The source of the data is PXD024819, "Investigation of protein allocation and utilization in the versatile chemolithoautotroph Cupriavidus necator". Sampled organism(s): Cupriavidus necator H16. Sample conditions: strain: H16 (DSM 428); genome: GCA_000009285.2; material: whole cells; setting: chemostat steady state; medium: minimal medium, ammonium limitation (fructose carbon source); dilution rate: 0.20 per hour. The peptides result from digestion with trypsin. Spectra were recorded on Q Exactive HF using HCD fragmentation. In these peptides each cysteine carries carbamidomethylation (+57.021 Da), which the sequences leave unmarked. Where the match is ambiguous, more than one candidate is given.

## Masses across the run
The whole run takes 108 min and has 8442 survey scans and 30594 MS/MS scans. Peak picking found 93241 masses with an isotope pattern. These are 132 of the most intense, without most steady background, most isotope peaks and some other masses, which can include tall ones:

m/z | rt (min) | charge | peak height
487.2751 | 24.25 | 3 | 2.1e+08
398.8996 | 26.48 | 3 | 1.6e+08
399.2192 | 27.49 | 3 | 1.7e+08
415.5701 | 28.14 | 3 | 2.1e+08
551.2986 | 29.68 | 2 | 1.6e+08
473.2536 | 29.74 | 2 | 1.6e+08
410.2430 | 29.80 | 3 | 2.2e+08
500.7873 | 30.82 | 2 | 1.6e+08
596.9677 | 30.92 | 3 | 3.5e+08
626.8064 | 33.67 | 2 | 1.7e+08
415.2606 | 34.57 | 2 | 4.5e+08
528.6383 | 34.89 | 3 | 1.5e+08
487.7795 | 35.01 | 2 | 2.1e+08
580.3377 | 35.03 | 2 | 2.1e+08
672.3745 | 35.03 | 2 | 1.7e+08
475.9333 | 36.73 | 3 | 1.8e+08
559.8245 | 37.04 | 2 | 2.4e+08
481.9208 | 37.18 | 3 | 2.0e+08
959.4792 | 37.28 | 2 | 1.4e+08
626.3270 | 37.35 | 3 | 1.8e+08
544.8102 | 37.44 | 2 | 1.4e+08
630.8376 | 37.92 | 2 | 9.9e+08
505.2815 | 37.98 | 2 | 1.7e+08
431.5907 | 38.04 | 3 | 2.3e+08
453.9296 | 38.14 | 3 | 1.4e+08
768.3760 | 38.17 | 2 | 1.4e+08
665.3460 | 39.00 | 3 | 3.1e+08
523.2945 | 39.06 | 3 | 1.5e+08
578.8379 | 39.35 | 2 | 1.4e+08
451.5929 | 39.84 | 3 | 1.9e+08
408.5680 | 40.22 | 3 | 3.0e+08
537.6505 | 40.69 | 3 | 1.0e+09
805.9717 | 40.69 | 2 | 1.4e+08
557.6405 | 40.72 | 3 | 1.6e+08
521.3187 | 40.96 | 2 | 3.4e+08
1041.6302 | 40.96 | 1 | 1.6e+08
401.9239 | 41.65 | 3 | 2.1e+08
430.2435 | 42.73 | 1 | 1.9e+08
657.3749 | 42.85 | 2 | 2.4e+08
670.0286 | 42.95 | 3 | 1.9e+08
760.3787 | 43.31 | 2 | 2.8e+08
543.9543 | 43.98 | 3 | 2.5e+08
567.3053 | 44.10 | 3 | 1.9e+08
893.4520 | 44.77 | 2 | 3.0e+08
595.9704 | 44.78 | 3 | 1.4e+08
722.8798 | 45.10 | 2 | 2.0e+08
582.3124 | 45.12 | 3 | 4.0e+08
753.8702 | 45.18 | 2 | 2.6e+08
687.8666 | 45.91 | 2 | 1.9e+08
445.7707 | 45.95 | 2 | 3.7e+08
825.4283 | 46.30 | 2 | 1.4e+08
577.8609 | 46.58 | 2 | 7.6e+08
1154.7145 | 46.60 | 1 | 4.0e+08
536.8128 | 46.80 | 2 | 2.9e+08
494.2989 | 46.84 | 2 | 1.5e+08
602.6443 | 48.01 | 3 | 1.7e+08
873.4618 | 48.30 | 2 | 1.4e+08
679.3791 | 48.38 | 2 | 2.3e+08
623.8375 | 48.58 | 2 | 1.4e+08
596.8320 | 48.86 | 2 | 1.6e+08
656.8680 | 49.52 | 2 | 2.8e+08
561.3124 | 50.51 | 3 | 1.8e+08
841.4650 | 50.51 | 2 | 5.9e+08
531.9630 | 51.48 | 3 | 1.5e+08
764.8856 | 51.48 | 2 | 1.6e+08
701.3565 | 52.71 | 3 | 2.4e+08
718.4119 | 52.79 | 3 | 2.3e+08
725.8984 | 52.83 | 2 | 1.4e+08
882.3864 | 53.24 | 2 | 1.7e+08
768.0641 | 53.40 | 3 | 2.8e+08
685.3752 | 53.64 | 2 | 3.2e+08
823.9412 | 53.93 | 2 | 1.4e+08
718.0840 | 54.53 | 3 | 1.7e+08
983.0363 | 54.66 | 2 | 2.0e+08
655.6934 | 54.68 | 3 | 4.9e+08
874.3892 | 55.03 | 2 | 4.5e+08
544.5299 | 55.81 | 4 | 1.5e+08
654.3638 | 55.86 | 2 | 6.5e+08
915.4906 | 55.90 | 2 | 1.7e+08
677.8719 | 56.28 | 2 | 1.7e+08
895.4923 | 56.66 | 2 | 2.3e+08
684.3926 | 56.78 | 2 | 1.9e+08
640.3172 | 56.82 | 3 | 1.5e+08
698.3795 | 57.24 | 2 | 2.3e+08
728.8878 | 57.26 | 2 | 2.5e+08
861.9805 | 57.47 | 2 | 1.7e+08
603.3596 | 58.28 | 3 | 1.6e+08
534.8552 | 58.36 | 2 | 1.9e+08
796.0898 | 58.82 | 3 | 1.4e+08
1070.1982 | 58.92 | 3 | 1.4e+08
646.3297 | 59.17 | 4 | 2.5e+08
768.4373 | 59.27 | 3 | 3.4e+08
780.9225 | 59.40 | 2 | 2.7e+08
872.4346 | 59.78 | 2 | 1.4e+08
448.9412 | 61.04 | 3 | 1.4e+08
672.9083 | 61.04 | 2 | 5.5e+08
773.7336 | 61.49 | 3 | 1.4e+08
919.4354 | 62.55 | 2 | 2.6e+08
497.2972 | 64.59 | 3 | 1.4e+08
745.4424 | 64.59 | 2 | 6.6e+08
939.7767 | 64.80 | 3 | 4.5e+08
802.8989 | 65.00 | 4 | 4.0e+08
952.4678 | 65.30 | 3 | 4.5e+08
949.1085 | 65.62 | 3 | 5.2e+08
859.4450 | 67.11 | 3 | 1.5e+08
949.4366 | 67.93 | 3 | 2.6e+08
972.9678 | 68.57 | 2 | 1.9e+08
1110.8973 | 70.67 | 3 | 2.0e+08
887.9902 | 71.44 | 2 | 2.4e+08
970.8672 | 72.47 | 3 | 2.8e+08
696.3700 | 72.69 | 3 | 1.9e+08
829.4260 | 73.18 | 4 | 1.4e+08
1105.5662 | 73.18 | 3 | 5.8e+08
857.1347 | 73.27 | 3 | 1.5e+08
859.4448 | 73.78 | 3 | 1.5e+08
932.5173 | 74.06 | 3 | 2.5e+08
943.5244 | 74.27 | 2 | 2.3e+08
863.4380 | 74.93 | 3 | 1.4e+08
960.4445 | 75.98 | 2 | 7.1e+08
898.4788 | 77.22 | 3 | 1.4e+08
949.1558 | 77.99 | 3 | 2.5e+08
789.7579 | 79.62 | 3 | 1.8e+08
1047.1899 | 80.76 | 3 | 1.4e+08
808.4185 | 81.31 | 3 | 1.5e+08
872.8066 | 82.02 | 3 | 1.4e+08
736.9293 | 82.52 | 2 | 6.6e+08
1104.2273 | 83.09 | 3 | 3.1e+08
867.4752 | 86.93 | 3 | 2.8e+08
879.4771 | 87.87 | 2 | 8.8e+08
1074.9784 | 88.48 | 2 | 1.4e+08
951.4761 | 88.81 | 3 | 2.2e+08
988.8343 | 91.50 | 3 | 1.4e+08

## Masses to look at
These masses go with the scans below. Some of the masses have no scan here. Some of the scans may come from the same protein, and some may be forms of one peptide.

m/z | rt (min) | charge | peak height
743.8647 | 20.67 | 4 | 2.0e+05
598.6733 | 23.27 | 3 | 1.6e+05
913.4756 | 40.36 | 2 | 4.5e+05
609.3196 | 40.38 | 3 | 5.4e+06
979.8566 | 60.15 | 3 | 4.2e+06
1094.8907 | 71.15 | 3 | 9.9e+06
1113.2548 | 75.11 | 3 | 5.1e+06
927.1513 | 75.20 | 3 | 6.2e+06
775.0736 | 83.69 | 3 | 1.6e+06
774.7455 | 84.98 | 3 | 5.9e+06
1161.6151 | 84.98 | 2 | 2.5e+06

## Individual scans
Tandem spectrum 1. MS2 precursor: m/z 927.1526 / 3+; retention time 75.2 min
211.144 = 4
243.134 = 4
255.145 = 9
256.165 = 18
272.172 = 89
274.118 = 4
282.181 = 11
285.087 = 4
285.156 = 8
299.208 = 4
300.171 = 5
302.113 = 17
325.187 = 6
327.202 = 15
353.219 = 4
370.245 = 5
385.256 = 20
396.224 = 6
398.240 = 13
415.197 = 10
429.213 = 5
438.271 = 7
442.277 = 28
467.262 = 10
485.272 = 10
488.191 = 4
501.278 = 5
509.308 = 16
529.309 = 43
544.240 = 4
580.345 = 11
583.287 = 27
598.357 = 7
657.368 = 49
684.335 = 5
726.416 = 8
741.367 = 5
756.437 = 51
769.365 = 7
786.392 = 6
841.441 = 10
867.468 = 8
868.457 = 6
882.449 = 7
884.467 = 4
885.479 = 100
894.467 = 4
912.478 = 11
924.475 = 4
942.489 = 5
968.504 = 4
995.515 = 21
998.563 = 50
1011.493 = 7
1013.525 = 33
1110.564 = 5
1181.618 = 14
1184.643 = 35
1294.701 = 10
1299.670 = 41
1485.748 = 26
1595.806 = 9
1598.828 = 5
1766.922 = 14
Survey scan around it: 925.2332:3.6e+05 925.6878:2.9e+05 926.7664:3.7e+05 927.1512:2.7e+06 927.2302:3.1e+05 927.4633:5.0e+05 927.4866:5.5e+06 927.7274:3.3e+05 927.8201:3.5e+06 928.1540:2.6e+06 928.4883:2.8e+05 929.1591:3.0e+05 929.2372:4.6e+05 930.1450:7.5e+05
Leading candidate: AALAASLQDATPALWDWLEVQSGLPR
Posterior probability: 0.99
Interpreted peaks: 211.144 int(LP) | 243.134 int(LE) | 255.145 y(2)-NH3 | 256.165 b(3) | 272.172 y(2) | 274.118 int(WD-CO) | 282.181 int(PAL) | 299.208 a(4) | 300.171 int(LW) | 302.113 int(WD) | 327.202 b(4) | 370.245 a(5) | 385.256 y(3) | 398.240 b(5) | 415.197 int(LWD) | 429.213 int(WLE) | 442.277 y(4) | 467.262 b(6)-H2O | 485.272 b(6) | 488.191 int(WDW) | 529.309 y(5) | 544.240 int(DWLE) | 580.345 b(7)-H2O | 583.287 int(PALWD) | 598.357 b(7) | 657.368 y(6) | 726.416 b(8) | 756.437 y(7) | 769.365 int(PALWDW) | 841.441 b(9) | 867.468 y(8)-H2O | 868.457 y(8)-NH3 | 885.479 y(8) | 894.467 b(10)-H2O | 912.478 b(10) | 995.515 b(11)-H2O | 998.563 y(9) | 1013.525 b(11) | 1181.618 b(13) | 1184.643 y(10) | 1294.701 b(14) | 1299.670 y(11) | 1485.748 y(12) | 1595.806 b(16) | 1598.828 y(13) | 1766.922 y(15)

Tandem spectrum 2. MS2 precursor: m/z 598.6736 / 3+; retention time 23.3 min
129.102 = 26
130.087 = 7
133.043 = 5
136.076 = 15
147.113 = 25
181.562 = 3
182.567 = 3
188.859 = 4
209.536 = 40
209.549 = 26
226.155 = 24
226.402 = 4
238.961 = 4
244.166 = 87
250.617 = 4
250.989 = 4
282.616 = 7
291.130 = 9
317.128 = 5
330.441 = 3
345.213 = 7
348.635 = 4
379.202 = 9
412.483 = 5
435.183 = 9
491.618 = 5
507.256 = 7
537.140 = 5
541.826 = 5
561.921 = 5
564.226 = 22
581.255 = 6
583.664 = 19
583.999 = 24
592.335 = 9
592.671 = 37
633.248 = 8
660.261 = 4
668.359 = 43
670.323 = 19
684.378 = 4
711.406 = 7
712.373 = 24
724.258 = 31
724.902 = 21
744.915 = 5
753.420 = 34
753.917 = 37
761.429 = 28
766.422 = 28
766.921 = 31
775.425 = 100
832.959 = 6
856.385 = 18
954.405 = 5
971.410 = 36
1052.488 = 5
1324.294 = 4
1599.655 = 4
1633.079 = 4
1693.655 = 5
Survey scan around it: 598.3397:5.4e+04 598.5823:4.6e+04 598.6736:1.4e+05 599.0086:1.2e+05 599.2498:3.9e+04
Leading candidate: RQQVAEPLRQEITPK via the M+1 peak
Posterior probability: 0.90
Interpreted peaks: 129.102 y(1)-H2O | 130.087 y(1)-NH3 | 147.113 y(1) | 226.155 y(2)-H2O | 244.166 y(2) | 345.213 y(3) | 592.335 p-H2O^3 | 592.671 p-H2O^3 13C | 668.359 b(11)^2 | 684.378 a(6) | 712.373 b(6) | 724.902 b(12)^2 | 766.422 b(13)-H2O^2 | 766.921 b(13)-H2O^2 13C | 775.425 b(13)^2

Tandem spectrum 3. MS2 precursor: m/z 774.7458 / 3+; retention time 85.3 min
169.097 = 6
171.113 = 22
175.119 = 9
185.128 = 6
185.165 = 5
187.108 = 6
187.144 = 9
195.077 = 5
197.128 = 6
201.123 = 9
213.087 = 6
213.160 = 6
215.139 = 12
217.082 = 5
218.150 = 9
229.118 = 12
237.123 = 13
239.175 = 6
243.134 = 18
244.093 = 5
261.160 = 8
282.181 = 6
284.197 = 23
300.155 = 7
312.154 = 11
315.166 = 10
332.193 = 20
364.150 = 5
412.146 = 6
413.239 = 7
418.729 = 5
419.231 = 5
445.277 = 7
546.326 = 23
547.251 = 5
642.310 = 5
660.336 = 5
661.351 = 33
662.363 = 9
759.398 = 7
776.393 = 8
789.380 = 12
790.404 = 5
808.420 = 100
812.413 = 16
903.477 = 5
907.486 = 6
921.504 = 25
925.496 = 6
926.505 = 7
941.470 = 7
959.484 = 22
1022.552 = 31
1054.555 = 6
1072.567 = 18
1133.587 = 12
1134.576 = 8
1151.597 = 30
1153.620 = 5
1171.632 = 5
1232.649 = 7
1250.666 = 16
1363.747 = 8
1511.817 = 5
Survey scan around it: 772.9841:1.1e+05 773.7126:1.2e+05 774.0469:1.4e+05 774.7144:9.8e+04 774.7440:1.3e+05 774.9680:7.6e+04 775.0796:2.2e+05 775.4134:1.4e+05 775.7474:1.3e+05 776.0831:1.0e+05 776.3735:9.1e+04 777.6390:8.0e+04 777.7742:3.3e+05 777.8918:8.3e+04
Leading candidate: GLLEGGADVFLVETIFDTLNAK
Posterior probability: 0.99
Interpreted peaks: 171.113 b(2) | 185.165 int(LV-CO) | 187.144 int(TI-CO) | 197.128 int(TI-H2O) | 201.123 y(2)-NH3 | 213.160 int(LV) | 215.139 int(TI) | 217.082 int(DT) | 218.150 y(2) | 229.118 int(VE) | 243.134 int(LE) | 244.093 int(EGG) | 261.160 int(FL) | 284.197 b(3) | 300.155 int(LEG) | 315.166 y(3)-NH3 | 332.193 y(3) | 364.150 int(FDT) | 413.239 b(4) | 445.277 y(4) | 546.326 y(5) | 661.351 y(6) | 790.404 y(7)-H2O | 808.420 y(7) | 812.413 b(9) | 921.504 y(8) | 941.470 b(10)-H2O | 959.484 b(10) | 1022.552 y(9) | 1054.555 b(11)-H2O | 1072.567 b(11) | 1133.587 y(10)-H2O | 1134.576 y(10)-NH3 | 1151.597 y(10) | 1153.620 b(12)-H2O | 1171.632 b(12) | 1232.649 y(11)-H2O | 1250.666 y(11) | 1363.747 y(12)

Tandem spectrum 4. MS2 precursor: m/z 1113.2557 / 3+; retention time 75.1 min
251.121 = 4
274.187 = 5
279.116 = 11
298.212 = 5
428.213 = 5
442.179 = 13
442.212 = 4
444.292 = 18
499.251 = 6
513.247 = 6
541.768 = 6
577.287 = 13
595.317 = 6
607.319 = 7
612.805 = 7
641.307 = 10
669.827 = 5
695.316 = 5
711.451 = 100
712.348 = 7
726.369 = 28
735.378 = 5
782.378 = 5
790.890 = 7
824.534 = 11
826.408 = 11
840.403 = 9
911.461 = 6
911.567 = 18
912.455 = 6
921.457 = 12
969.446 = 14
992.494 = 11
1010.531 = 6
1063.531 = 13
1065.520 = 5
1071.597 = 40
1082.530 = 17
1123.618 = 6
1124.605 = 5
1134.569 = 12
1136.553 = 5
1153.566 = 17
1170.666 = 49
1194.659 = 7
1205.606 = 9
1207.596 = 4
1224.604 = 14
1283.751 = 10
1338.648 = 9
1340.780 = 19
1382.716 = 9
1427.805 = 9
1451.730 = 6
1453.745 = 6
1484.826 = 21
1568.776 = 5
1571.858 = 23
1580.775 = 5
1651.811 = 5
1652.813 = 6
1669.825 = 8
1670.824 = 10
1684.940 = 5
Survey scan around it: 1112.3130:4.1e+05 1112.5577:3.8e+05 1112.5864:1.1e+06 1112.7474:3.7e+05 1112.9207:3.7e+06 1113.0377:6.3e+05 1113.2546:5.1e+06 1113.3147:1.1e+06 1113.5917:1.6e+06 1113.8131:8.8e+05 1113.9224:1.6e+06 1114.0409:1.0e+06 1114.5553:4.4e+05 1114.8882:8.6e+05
Leading candidate: PVMNAQAQELAANLEALSGSGIVCSLPGLGLVR via the M+2 peak
Posterior probability: 0.99
Interpreted peaks: 274.187 y(2) | 428.213 int(ANLE) | 442.212 b(4) | 444.292 y(4) | 513.247 b(5) | 641.307 b(6) | 695.316 b(7)-NH3 | 711.451 y(7) | 712.348 b(7) | 824.534 y(8) | 840.403 b(8) | 911.567 y(9) | 969.446 b(9) | 1071.597 y(10) | 1082.530 b(10) | 1153.566 b(11) | 1170.666 y(11) | 1224.604 b(12) | 1283.751 y(12) | 1338.648 b(13) | 1340.780 y(13) | 1427.805 y(14) | 1451.730 b(14) | 1484.826 y(15) | 1571.858 y(16) | 1580.775 b(15) | 1651.811 b(16) | 1652.813 b(16) 13C | 1684.940 y(17)

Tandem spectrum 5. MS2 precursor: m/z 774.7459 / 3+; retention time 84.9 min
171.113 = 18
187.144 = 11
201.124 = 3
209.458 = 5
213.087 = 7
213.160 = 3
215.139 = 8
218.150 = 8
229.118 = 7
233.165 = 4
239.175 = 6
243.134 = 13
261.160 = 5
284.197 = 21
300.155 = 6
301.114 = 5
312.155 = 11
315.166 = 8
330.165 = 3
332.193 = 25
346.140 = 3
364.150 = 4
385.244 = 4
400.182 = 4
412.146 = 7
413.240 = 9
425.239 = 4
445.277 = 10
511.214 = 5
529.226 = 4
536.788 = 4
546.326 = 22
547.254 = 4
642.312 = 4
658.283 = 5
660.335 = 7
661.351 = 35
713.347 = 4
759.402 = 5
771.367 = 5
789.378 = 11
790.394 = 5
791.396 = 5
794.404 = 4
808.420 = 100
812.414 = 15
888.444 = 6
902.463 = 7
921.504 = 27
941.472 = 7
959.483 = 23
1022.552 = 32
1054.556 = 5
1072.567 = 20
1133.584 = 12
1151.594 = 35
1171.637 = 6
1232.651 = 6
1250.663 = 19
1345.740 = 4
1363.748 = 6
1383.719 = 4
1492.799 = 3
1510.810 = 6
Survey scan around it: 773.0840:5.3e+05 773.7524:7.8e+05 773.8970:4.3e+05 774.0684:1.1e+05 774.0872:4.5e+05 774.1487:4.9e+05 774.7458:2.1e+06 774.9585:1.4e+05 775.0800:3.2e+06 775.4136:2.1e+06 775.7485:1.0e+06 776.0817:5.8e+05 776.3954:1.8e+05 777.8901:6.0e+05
The same precursor as scan 3 and at about the same time. The peaks in common include scan 3's y(5), y(6), y(7), y(8), y(9), y(10), y(11) and y(12).
Leading candidate: GLLEGGADVFLVETIFDTLNAK
Posterior probability: 0.99
Interpreted peaks: 171.113 b(2) | 187.144 int(TI-CO) | 201.124 y(2)-NH3 | 213.160 int(LV) | 215.139 int(TI) | 218.150 y(2) | 229.118 int(VE) | 233.165 int(FL-CO) | 243.134 int(LE) | 261.160 int(FL) | 284.197 b(3) | 300.155 int(LEG) | 301.114 int(GGAD) | 312.155 int(VET-H2O) | 315.166 y(3)-NH3 | 330.165 int(VET) | 332.193 y(3) | 346.140 int(FDT-H2O) | 364.150 int(FDT) | 385.244 a(4) | 413.240 b(4) | 445.277 y(4) | 546.326 y(5) | 661.351 y(6) | 713.347 b(8) | 791.396 y(7)-NH3 | 794.404 b(9)-H2O | 808.420 y(7) | 812.414 b(9) | 921.504 y(8) | 941.472 b(10)-H2O | 959.483 b(10) | 1022.552 y(9) | 1054.556 b(11)-H2O | 1072.567 b(11) | 1133.584 y(10)-H2O | 1151.594 y(10) | 1171.637 b(12) | 1232.651 y(11)-H2O | 1250.663 y(11) | 1345.740 y(12)-H2O | 1363.748 y(12) | 1383.719 b(14)-H2O | 1492.799 y(13)-H2O | 1510.810 y(13)

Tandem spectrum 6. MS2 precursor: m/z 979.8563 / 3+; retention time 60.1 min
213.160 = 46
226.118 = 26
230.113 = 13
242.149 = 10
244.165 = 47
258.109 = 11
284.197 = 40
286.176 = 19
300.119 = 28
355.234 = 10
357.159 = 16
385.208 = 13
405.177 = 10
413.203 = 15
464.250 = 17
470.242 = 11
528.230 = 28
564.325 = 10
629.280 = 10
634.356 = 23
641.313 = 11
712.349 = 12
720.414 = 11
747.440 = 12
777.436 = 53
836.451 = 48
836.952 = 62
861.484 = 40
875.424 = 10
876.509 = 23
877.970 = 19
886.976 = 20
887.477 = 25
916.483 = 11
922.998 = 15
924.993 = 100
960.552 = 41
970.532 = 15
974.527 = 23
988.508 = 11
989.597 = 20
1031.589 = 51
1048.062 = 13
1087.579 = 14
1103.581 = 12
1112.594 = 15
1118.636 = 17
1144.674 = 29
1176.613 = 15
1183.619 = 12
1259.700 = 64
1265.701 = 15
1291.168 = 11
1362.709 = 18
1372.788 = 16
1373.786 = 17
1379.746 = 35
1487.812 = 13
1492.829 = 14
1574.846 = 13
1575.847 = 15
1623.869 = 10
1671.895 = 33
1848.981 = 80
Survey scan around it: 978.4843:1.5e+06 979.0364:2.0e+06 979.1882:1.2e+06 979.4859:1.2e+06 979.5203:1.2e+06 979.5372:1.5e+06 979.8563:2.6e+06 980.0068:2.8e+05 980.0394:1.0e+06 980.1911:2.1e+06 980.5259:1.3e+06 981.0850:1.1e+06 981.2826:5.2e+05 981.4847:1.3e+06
Leading candidate: IVAATQEQFVPQMINFELVGGVNFRK via the M+2 peak
Posterior probability: 0.99
Interpreted peaks: 213.160 b(2) | 226.118 int(PQ) | 230.113 int(TQ) | 242.149 int(VAA) | 258.109 int(QE) | 284.197 b(3) | 355.234 b(4) | 357.159 int(PQM) | 405.177 int(EQF) | 470.242 int(PQMI) | 564.325 y(4) | 720.414 y(6) | 777.436 y(7) | 876.509 y(8) | 916.483 y(16)-NH3^2 | 924.993 y(16)^2 | 974.527 y(17)^2 | 988.508 b(9) | 989.597 y(9) | 1048.062 y(18)^2 | 1087.579 b(10) | 1103.581 y(19)-NH3^2 | 1118.636 y(10) | 1176.613 y(20)^2 | 1265.701 y(11) | 1291.168 y(22)^2 | 1362.709 y(12)-NH3 | 1379.746 y(12) | 1492.829 y(13) | 1623.869 y(14) | 1848.981 y(16)

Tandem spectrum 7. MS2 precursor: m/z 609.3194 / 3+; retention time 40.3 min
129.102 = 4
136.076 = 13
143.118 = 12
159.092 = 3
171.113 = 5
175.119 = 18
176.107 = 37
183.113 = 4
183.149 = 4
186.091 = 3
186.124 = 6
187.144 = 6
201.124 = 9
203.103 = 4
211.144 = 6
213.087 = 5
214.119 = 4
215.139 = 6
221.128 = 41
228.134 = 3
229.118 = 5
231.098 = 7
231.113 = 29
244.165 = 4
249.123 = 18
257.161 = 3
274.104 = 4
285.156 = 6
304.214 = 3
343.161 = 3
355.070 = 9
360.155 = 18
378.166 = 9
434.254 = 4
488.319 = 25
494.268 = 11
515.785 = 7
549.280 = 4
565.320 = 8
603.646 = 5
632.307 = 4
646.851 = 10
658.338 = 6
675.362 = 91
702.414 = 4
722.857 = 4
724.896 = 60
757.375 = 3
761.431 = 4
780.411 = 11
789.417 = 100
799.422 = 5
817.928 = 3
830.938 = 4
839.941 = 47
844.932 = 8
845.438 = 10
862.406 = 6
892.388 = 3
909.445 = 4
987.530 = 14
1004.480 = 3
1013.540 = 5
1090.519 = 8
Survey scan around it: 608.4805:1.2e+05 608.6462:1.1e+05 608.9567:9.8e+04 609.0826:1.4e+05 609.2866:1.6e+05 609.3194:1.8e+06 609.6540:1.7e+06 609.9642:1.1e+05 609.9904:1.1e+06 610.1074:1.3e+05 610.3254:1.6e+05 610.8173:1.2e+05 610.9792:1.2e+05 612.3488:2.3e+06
Leading candidate: FTEVGYVGRDVDTIVR
Posterior probability: 0.99
Interpreted peaks: 136.076 immonium Y | 175.119 y(1) | 187.144 int(TI-CO) | 201.124 int(EV-CO) | 203.103 int(TE-CO) | 213.087 int(TE-H2O) | 215.139 int(TI) | 221.128 a(2) | 229.118 int(EV) | 231.098 int(TE) | 231.113 b(2)-H2O | 249.123 b(2) | 257.161 y(2)-NH3 | 360.155 b(3)-H2O | 378.166 b(3) | 488.319 y(4) | 515.785 y(9)^2 | 565.320 y(10)^2 | 603.646 p-NH3^3 | 646.851 y(11)^2 | 675.362 y(12)^2 | 702.414 y(6) | 724.896 y(13)^2 | 780.411 y(14)-H2O^2 | 789.417 y(14)^2 | 830.938 y(15)-H2O^2 | 839.941 y(15)^2 | 1013.540 y(9)-NH3
Looks chimeric with: GLNVEVNDPELVDMRK (3+, m/z 609.98): 171.113 b(2) | 285.156 b(3) | 434.254 y(3) | 549.280 y(4) | 761.431 y(6) | 987.530 y(8)

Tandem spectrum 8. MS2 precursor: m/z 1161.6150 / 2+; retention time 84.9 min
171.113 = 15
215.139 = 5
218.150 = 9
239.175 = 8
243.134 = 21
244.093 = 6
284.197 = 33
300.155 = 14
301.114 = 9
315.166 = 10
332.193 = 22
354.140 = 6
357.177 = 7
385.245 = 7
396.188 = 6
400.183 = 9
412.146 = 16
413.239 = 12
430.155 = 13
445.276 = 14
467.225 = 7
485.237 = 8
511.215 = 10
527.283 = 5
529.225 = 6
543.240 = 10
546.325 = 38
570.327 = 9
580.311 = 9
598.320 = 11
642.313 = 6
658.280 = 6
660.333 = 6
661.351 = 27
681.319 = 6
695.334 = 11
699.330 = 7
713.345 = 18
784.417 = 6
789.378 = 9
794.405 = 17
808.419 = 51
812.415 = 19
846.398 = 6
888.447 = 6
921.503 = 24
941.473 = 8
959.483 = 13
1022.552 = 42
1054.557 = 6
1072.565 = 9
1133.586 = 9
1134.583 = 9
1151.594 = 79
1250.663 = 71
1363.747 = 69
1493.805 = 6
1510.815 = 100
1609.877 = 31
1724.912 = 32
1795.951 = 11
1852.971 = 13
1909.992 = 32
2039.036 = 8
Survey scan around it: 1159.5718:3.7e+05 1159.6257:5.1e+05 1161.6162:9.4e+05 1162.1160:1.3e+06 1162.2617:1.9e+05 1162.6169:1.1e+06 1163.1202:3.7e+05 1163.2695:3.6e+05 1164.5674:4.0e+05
Same neutral mass as scan 3, at another charge and at about the same time. Recurring here: that scan's y(5), y(6), y(7), y(8), y(9), y(10), y(11) and y(12).
Leading candidate: GLLEGGADVFLVETIFDTLNAK
Posterior probability: 0.99
Interpreted peaks: 171.113 b(2) | 215.139 int(TI) | 218.150 y(2) | 243.134 int(LE) | 244.093 int(EGG) | 284.197 b(3) | 300.155 int(LEG) | 301.114 int(GGAD) | 315.166 y(3)-NH3 | 332.193 y(3) | 357.177 int(LEGG) | 385.245 a(4) | 413.239 b(4) | 445.276 y(4) | 527.283 b(6) | 546.325 y(5) | 570.327 a(7) | 580.311 b(7)-H2O | 598.320 b(7) | 661.351 y(6) | 695.334 b(8)-H2O | 713.345 b(8) | 784.417 a(9) | 794.405 b(9)-H2O | 808.419 y(7) | 812.415 b(9) | 921.503 y(8) | 941.473 b(10)-H2O | 959.483 b(10) | 1022.552 y(9) | 1054.557 b(11)-H2O | 1072.565 b(11) | 1133.586 y(10)-H2O | 1134.583 y(10)-H2O 13C | 1151.594 y(10) | 1250.663 y(11) | 1363.747 y(12) | 1510.815 y(13) | 1609.877 y(14) | 1724.912 y(15) | 1795.951 y(16) | 1852.971 y(17) | 1909.992 y(18) | 2039.036 y(19)

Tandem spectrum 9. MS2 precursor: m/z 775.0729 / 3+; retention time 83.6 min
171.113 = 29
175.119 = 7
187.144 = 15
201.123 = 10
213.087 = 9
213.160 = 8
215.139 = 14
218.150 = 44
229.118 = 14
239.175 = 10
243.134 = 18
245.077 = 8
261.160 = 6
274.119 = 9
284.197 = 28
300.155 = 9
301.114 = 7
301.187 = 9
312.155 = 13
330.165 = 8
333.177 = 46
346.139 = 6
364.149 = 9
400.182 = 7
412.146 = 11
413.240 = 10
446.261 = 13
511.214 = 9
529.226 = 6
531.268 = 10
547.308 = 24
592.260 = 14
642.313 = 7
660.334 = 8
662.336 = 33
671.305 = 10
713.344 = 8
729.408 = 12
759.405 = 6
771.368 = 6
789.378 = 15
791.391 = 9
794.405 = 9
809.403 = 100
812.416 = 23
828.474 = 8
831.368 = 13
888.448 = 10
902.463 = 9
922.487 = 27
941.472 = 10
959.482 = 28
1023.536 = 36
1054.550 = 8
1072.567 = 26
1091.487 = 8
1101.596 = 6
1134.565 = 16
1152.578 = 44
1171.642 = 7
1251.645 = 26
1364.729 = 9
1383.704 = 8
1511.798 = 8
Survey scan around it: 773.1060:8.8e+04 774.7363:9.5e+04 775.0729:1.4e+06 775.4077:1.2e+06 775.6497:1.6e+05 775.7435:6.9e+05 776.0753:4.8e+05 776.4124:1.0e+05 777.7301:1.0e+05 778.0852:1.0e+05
Against scan 5, the neutral mass is about 0.98 Da heavier. Recurring here: scan 5's b(3), b(4), b(8), b(9), b(10), b(11), b(12) and y(2). Shifted by that mass: that scan's y(3) to 333.177, y(4) to 446.261, y(5) to 547.308, y(6) to 662.336, y(7) to 809.403.
Leading candidate: GLLEGGADVFLVETIFDTLN(+0.98)AK
Posterior probability: 0.99
Interpreted peaks: 171.113 b(2) | 187.144 int(TI-CO) | 201.123 y(2)-NH3 | 213.160 int(LV) | 215.139 int(TI) | 218.150 y(2) | 229.118 int(VE) | 243.134 int(LE) | 261.160 int(FL) | 284.197 b(3) | 300.155 int(LEG) | 301.114 int(GGAD) | 312.155 int(VET-H2O) | 330.165 int(VET) | 333.177 y(3) | 346.139 int(FDT-H2O) | 364.149 int(FDT) | 413.240 b(4) | 446.261 y(4) | 547.308 y(5) | 662.336 y(6) | 713.344 b(8) | 791.391 y(7)-H2O | 794.405 b(9)-H2O | 809.403 y(7) | 812.416 b(9) | 922.487 y(8) | 941.472 b(10)-H2O | 959.482 b(10) | 1023.536 y(9) | 1054.550 b(11)-H2O | 1072.567 b(11) | 1134.565 y(10)-H2O | 1152.578 y(10) | 1171.642 b(12) | 1251.645 y(11) | 1364.729 y(12) | 1383.704 b(14)-H2O | 1511.798 y(13)

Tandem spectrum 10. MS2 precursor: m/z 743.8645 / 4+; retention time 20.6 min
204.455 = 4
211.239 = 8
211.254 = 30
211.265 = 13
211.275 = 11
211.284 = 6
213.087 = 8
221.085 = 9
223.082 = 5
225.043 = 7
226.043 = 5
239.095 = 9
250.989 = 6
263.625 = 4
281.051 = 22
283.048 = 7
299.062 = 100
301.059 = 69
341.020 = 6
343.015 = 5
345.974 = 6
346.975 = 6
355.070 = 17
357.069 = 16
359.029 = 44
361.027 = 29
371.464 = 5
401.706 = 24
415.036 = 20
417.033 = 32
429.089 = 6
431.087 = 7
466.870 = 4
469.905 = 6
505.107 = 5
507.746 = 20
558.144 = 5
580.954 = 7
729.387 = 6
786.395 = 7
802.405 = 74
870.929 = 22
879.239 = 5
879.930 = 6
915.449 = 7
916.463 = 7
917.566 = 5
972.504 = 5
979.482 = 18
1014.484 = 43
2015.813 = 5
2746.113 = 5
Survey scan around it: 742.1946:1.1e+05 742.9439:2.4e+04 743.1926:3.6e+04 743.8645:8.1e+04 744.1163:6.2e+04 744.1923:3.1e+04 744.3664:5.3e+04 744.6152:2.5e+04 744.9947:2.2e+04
Leading candidate: TRETGAIKDPGQTSAGSTAQPDPSTEAAAR via the M+1 peak
Posterior probability: 0.60
Alternative assignments: another sequence or form (prob. 0.40)
Interpreted peaks: 401.706 y(8)^2 | 507.746 y(10)^2 | 729.387 b(7) | 802.405 y(8) | 870.929 b(18)-H2O^2 | 879.930 b(18)^2 | 915.449 b(19)^2 | 972.504 b(9) | 979.482 b(20)^2 | 1014.484 y(10)

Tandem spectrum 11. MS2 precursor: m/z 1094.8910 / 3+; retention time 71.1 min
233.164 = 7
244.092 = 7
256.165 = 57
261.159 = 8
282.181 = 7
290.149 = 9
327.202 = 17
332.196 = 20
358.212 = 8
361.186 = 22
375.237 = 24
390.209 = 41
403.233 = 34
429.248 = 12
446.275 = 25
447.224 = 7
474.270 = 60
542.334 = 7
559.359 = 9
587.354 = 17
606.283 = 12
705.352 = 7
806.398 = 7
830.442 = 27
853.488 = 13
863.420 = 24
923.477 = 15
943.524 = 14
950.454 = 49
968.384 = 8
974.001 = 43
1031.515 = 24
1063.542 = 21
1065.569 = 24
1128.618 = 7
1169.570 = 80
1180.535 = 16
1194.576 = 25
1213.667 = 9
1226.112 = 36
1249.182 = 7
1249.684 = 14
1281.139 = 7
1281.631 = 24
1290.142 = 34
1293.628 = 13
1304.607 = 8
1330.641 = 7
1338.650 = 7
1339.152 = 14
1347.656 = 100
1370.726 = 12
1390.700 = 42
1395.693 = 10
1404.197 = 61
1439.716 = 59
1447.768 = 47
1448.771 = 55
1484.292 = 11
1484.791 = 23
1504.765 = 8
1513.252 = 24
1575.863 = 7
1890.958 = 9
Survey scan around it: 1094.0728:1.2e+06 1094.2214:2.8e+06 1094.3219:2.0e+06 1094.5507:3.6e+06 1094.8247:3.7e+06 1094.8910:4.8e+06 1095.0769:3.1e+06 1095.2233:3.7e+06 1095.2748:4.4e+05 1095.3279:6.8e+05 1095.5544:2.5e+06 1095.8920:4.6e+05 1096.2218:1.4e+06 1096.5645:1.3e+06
Leading candidate: AALFAIDQLFEDTGERLPVMISGTVTDASGR via the M+2 peak
Posterior probability: 0.99
Interpreted peaks: 233.164 int(LF-CO) | 244.092 int(DQ) | 256.165 b(3) | 261.159 int(LF) | 332.196 int(ALF) | 375.237 a(4) | 390.209 y(4) | 403.233 b(4) | 446.275 a(5) | 447.224 int(FAID) | 474.270 b(5) | 559.359 a(6) | 587.354 b(6) | 606.283 y(6) | 705.352 y(7) | 806.398 y(8) | 830.442 b(8) | 863.420 y(9) | 923.477 y(18)^2 | 943.524 b(9) | 950.454 y(10) | 974.001 y(19)^2 | 1031.515 y(20)^2 | 1063.542 y(11) | 1169.570 y(22)^2 | 1194.576 y(12) | 1226.112 y(23)^2 | 1281.139 y(24)-H2O^2 | 1281.631 y(24)-NH3^2 | 1290.142 y(24)^2 | 1338.650 y(25)-H2O^2 | 1339.152 y(25)-NH3^2 | 1347.656 y(25)^2 | 1390.700 y(14) | 1395.693 y(26)-NH3^2 | 1404.197 y(26)^2 | 1439.716 y(27)^2 | 1513.252 y(28)^2 | 1890.958 b(17)

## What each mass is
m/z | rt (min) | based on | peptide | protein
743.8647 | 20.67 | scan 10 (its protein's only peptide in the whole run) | TRETGAIKDPGQTSAGSTAQPDPSTEAAAR via the M+1 peak (uncertain) | rpoD1, if the peptide is right (rests on one peptide)
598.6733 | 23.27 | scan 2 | RQQVAEPLRQEITPK via the M+1 peak | hslU
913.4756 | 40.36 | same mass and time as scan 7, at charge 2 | FTEVGYVGRDVDTIVR | hslU
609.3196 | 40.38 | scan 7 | FTEVGYVGRDVDTIVR | hslU
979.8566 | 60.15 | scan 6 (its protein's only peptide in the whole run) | IVAATQEQFVPQMINFELVGGVNFRK via the M+2 peak | gcvT2 (rests on one peptide)
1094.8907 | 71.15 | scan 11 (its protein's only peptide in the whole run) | AALFAIDQLFEDTGERLPVMISGTVTDASGR via the M+2 peak | Methionine synthase (A0AAE5ZA79) (rests on one peptide)
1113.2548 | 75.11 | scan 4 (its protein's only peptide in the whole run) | PVMNAQAQELAANLEALSGSGIVCSLPGLGLVR via the M+2 peak | gcvT2 (rests on one peptide)
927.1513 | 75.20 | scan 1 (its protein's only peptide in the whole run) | AALAASLQDATPALWDWLEVQSGLPR | gcvT2 (rests on one peptide)
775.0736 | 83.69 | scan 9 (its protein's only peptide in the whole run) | GLLEGGADVFLVETIFDTLN(+0.98)AK | Methionine synthase (A0AAE5ZA79) (rests on one peptide)
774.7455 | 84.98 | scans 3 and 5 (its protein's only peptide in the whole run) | GLLEGGADVFLVETIFDTLNAK | Methionine synthase (A0AAE5ZA79) (rests on one peptide)
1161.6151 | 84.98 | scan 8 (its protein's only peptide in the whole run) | GLLEGGADVFLVETIFDTLNAK | Methionine synthase (A0AAE5ZA79) (rests on one peptide)

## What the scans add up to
- Scans 1, 4 and 6: 3 peptides of Aminomethyltransferase (gcvT2, Q0KBC2). These scans cover residues 2-34 and 181-232 of its 338 residues.
- Scans 2 and 7: 2 peptides of ATP-dependent protease ATPase subunit HslU (hslU, Q0KF69). These scans cover residues 38-52 and 87-102 of its 443 residues.
- Scans 3, 5, 8, 9 and 11: 2 peptides of Methionine synthase (E6A55_00765, A0AAE5ZA79). These scans cover residues 179-231 of its 353 residues.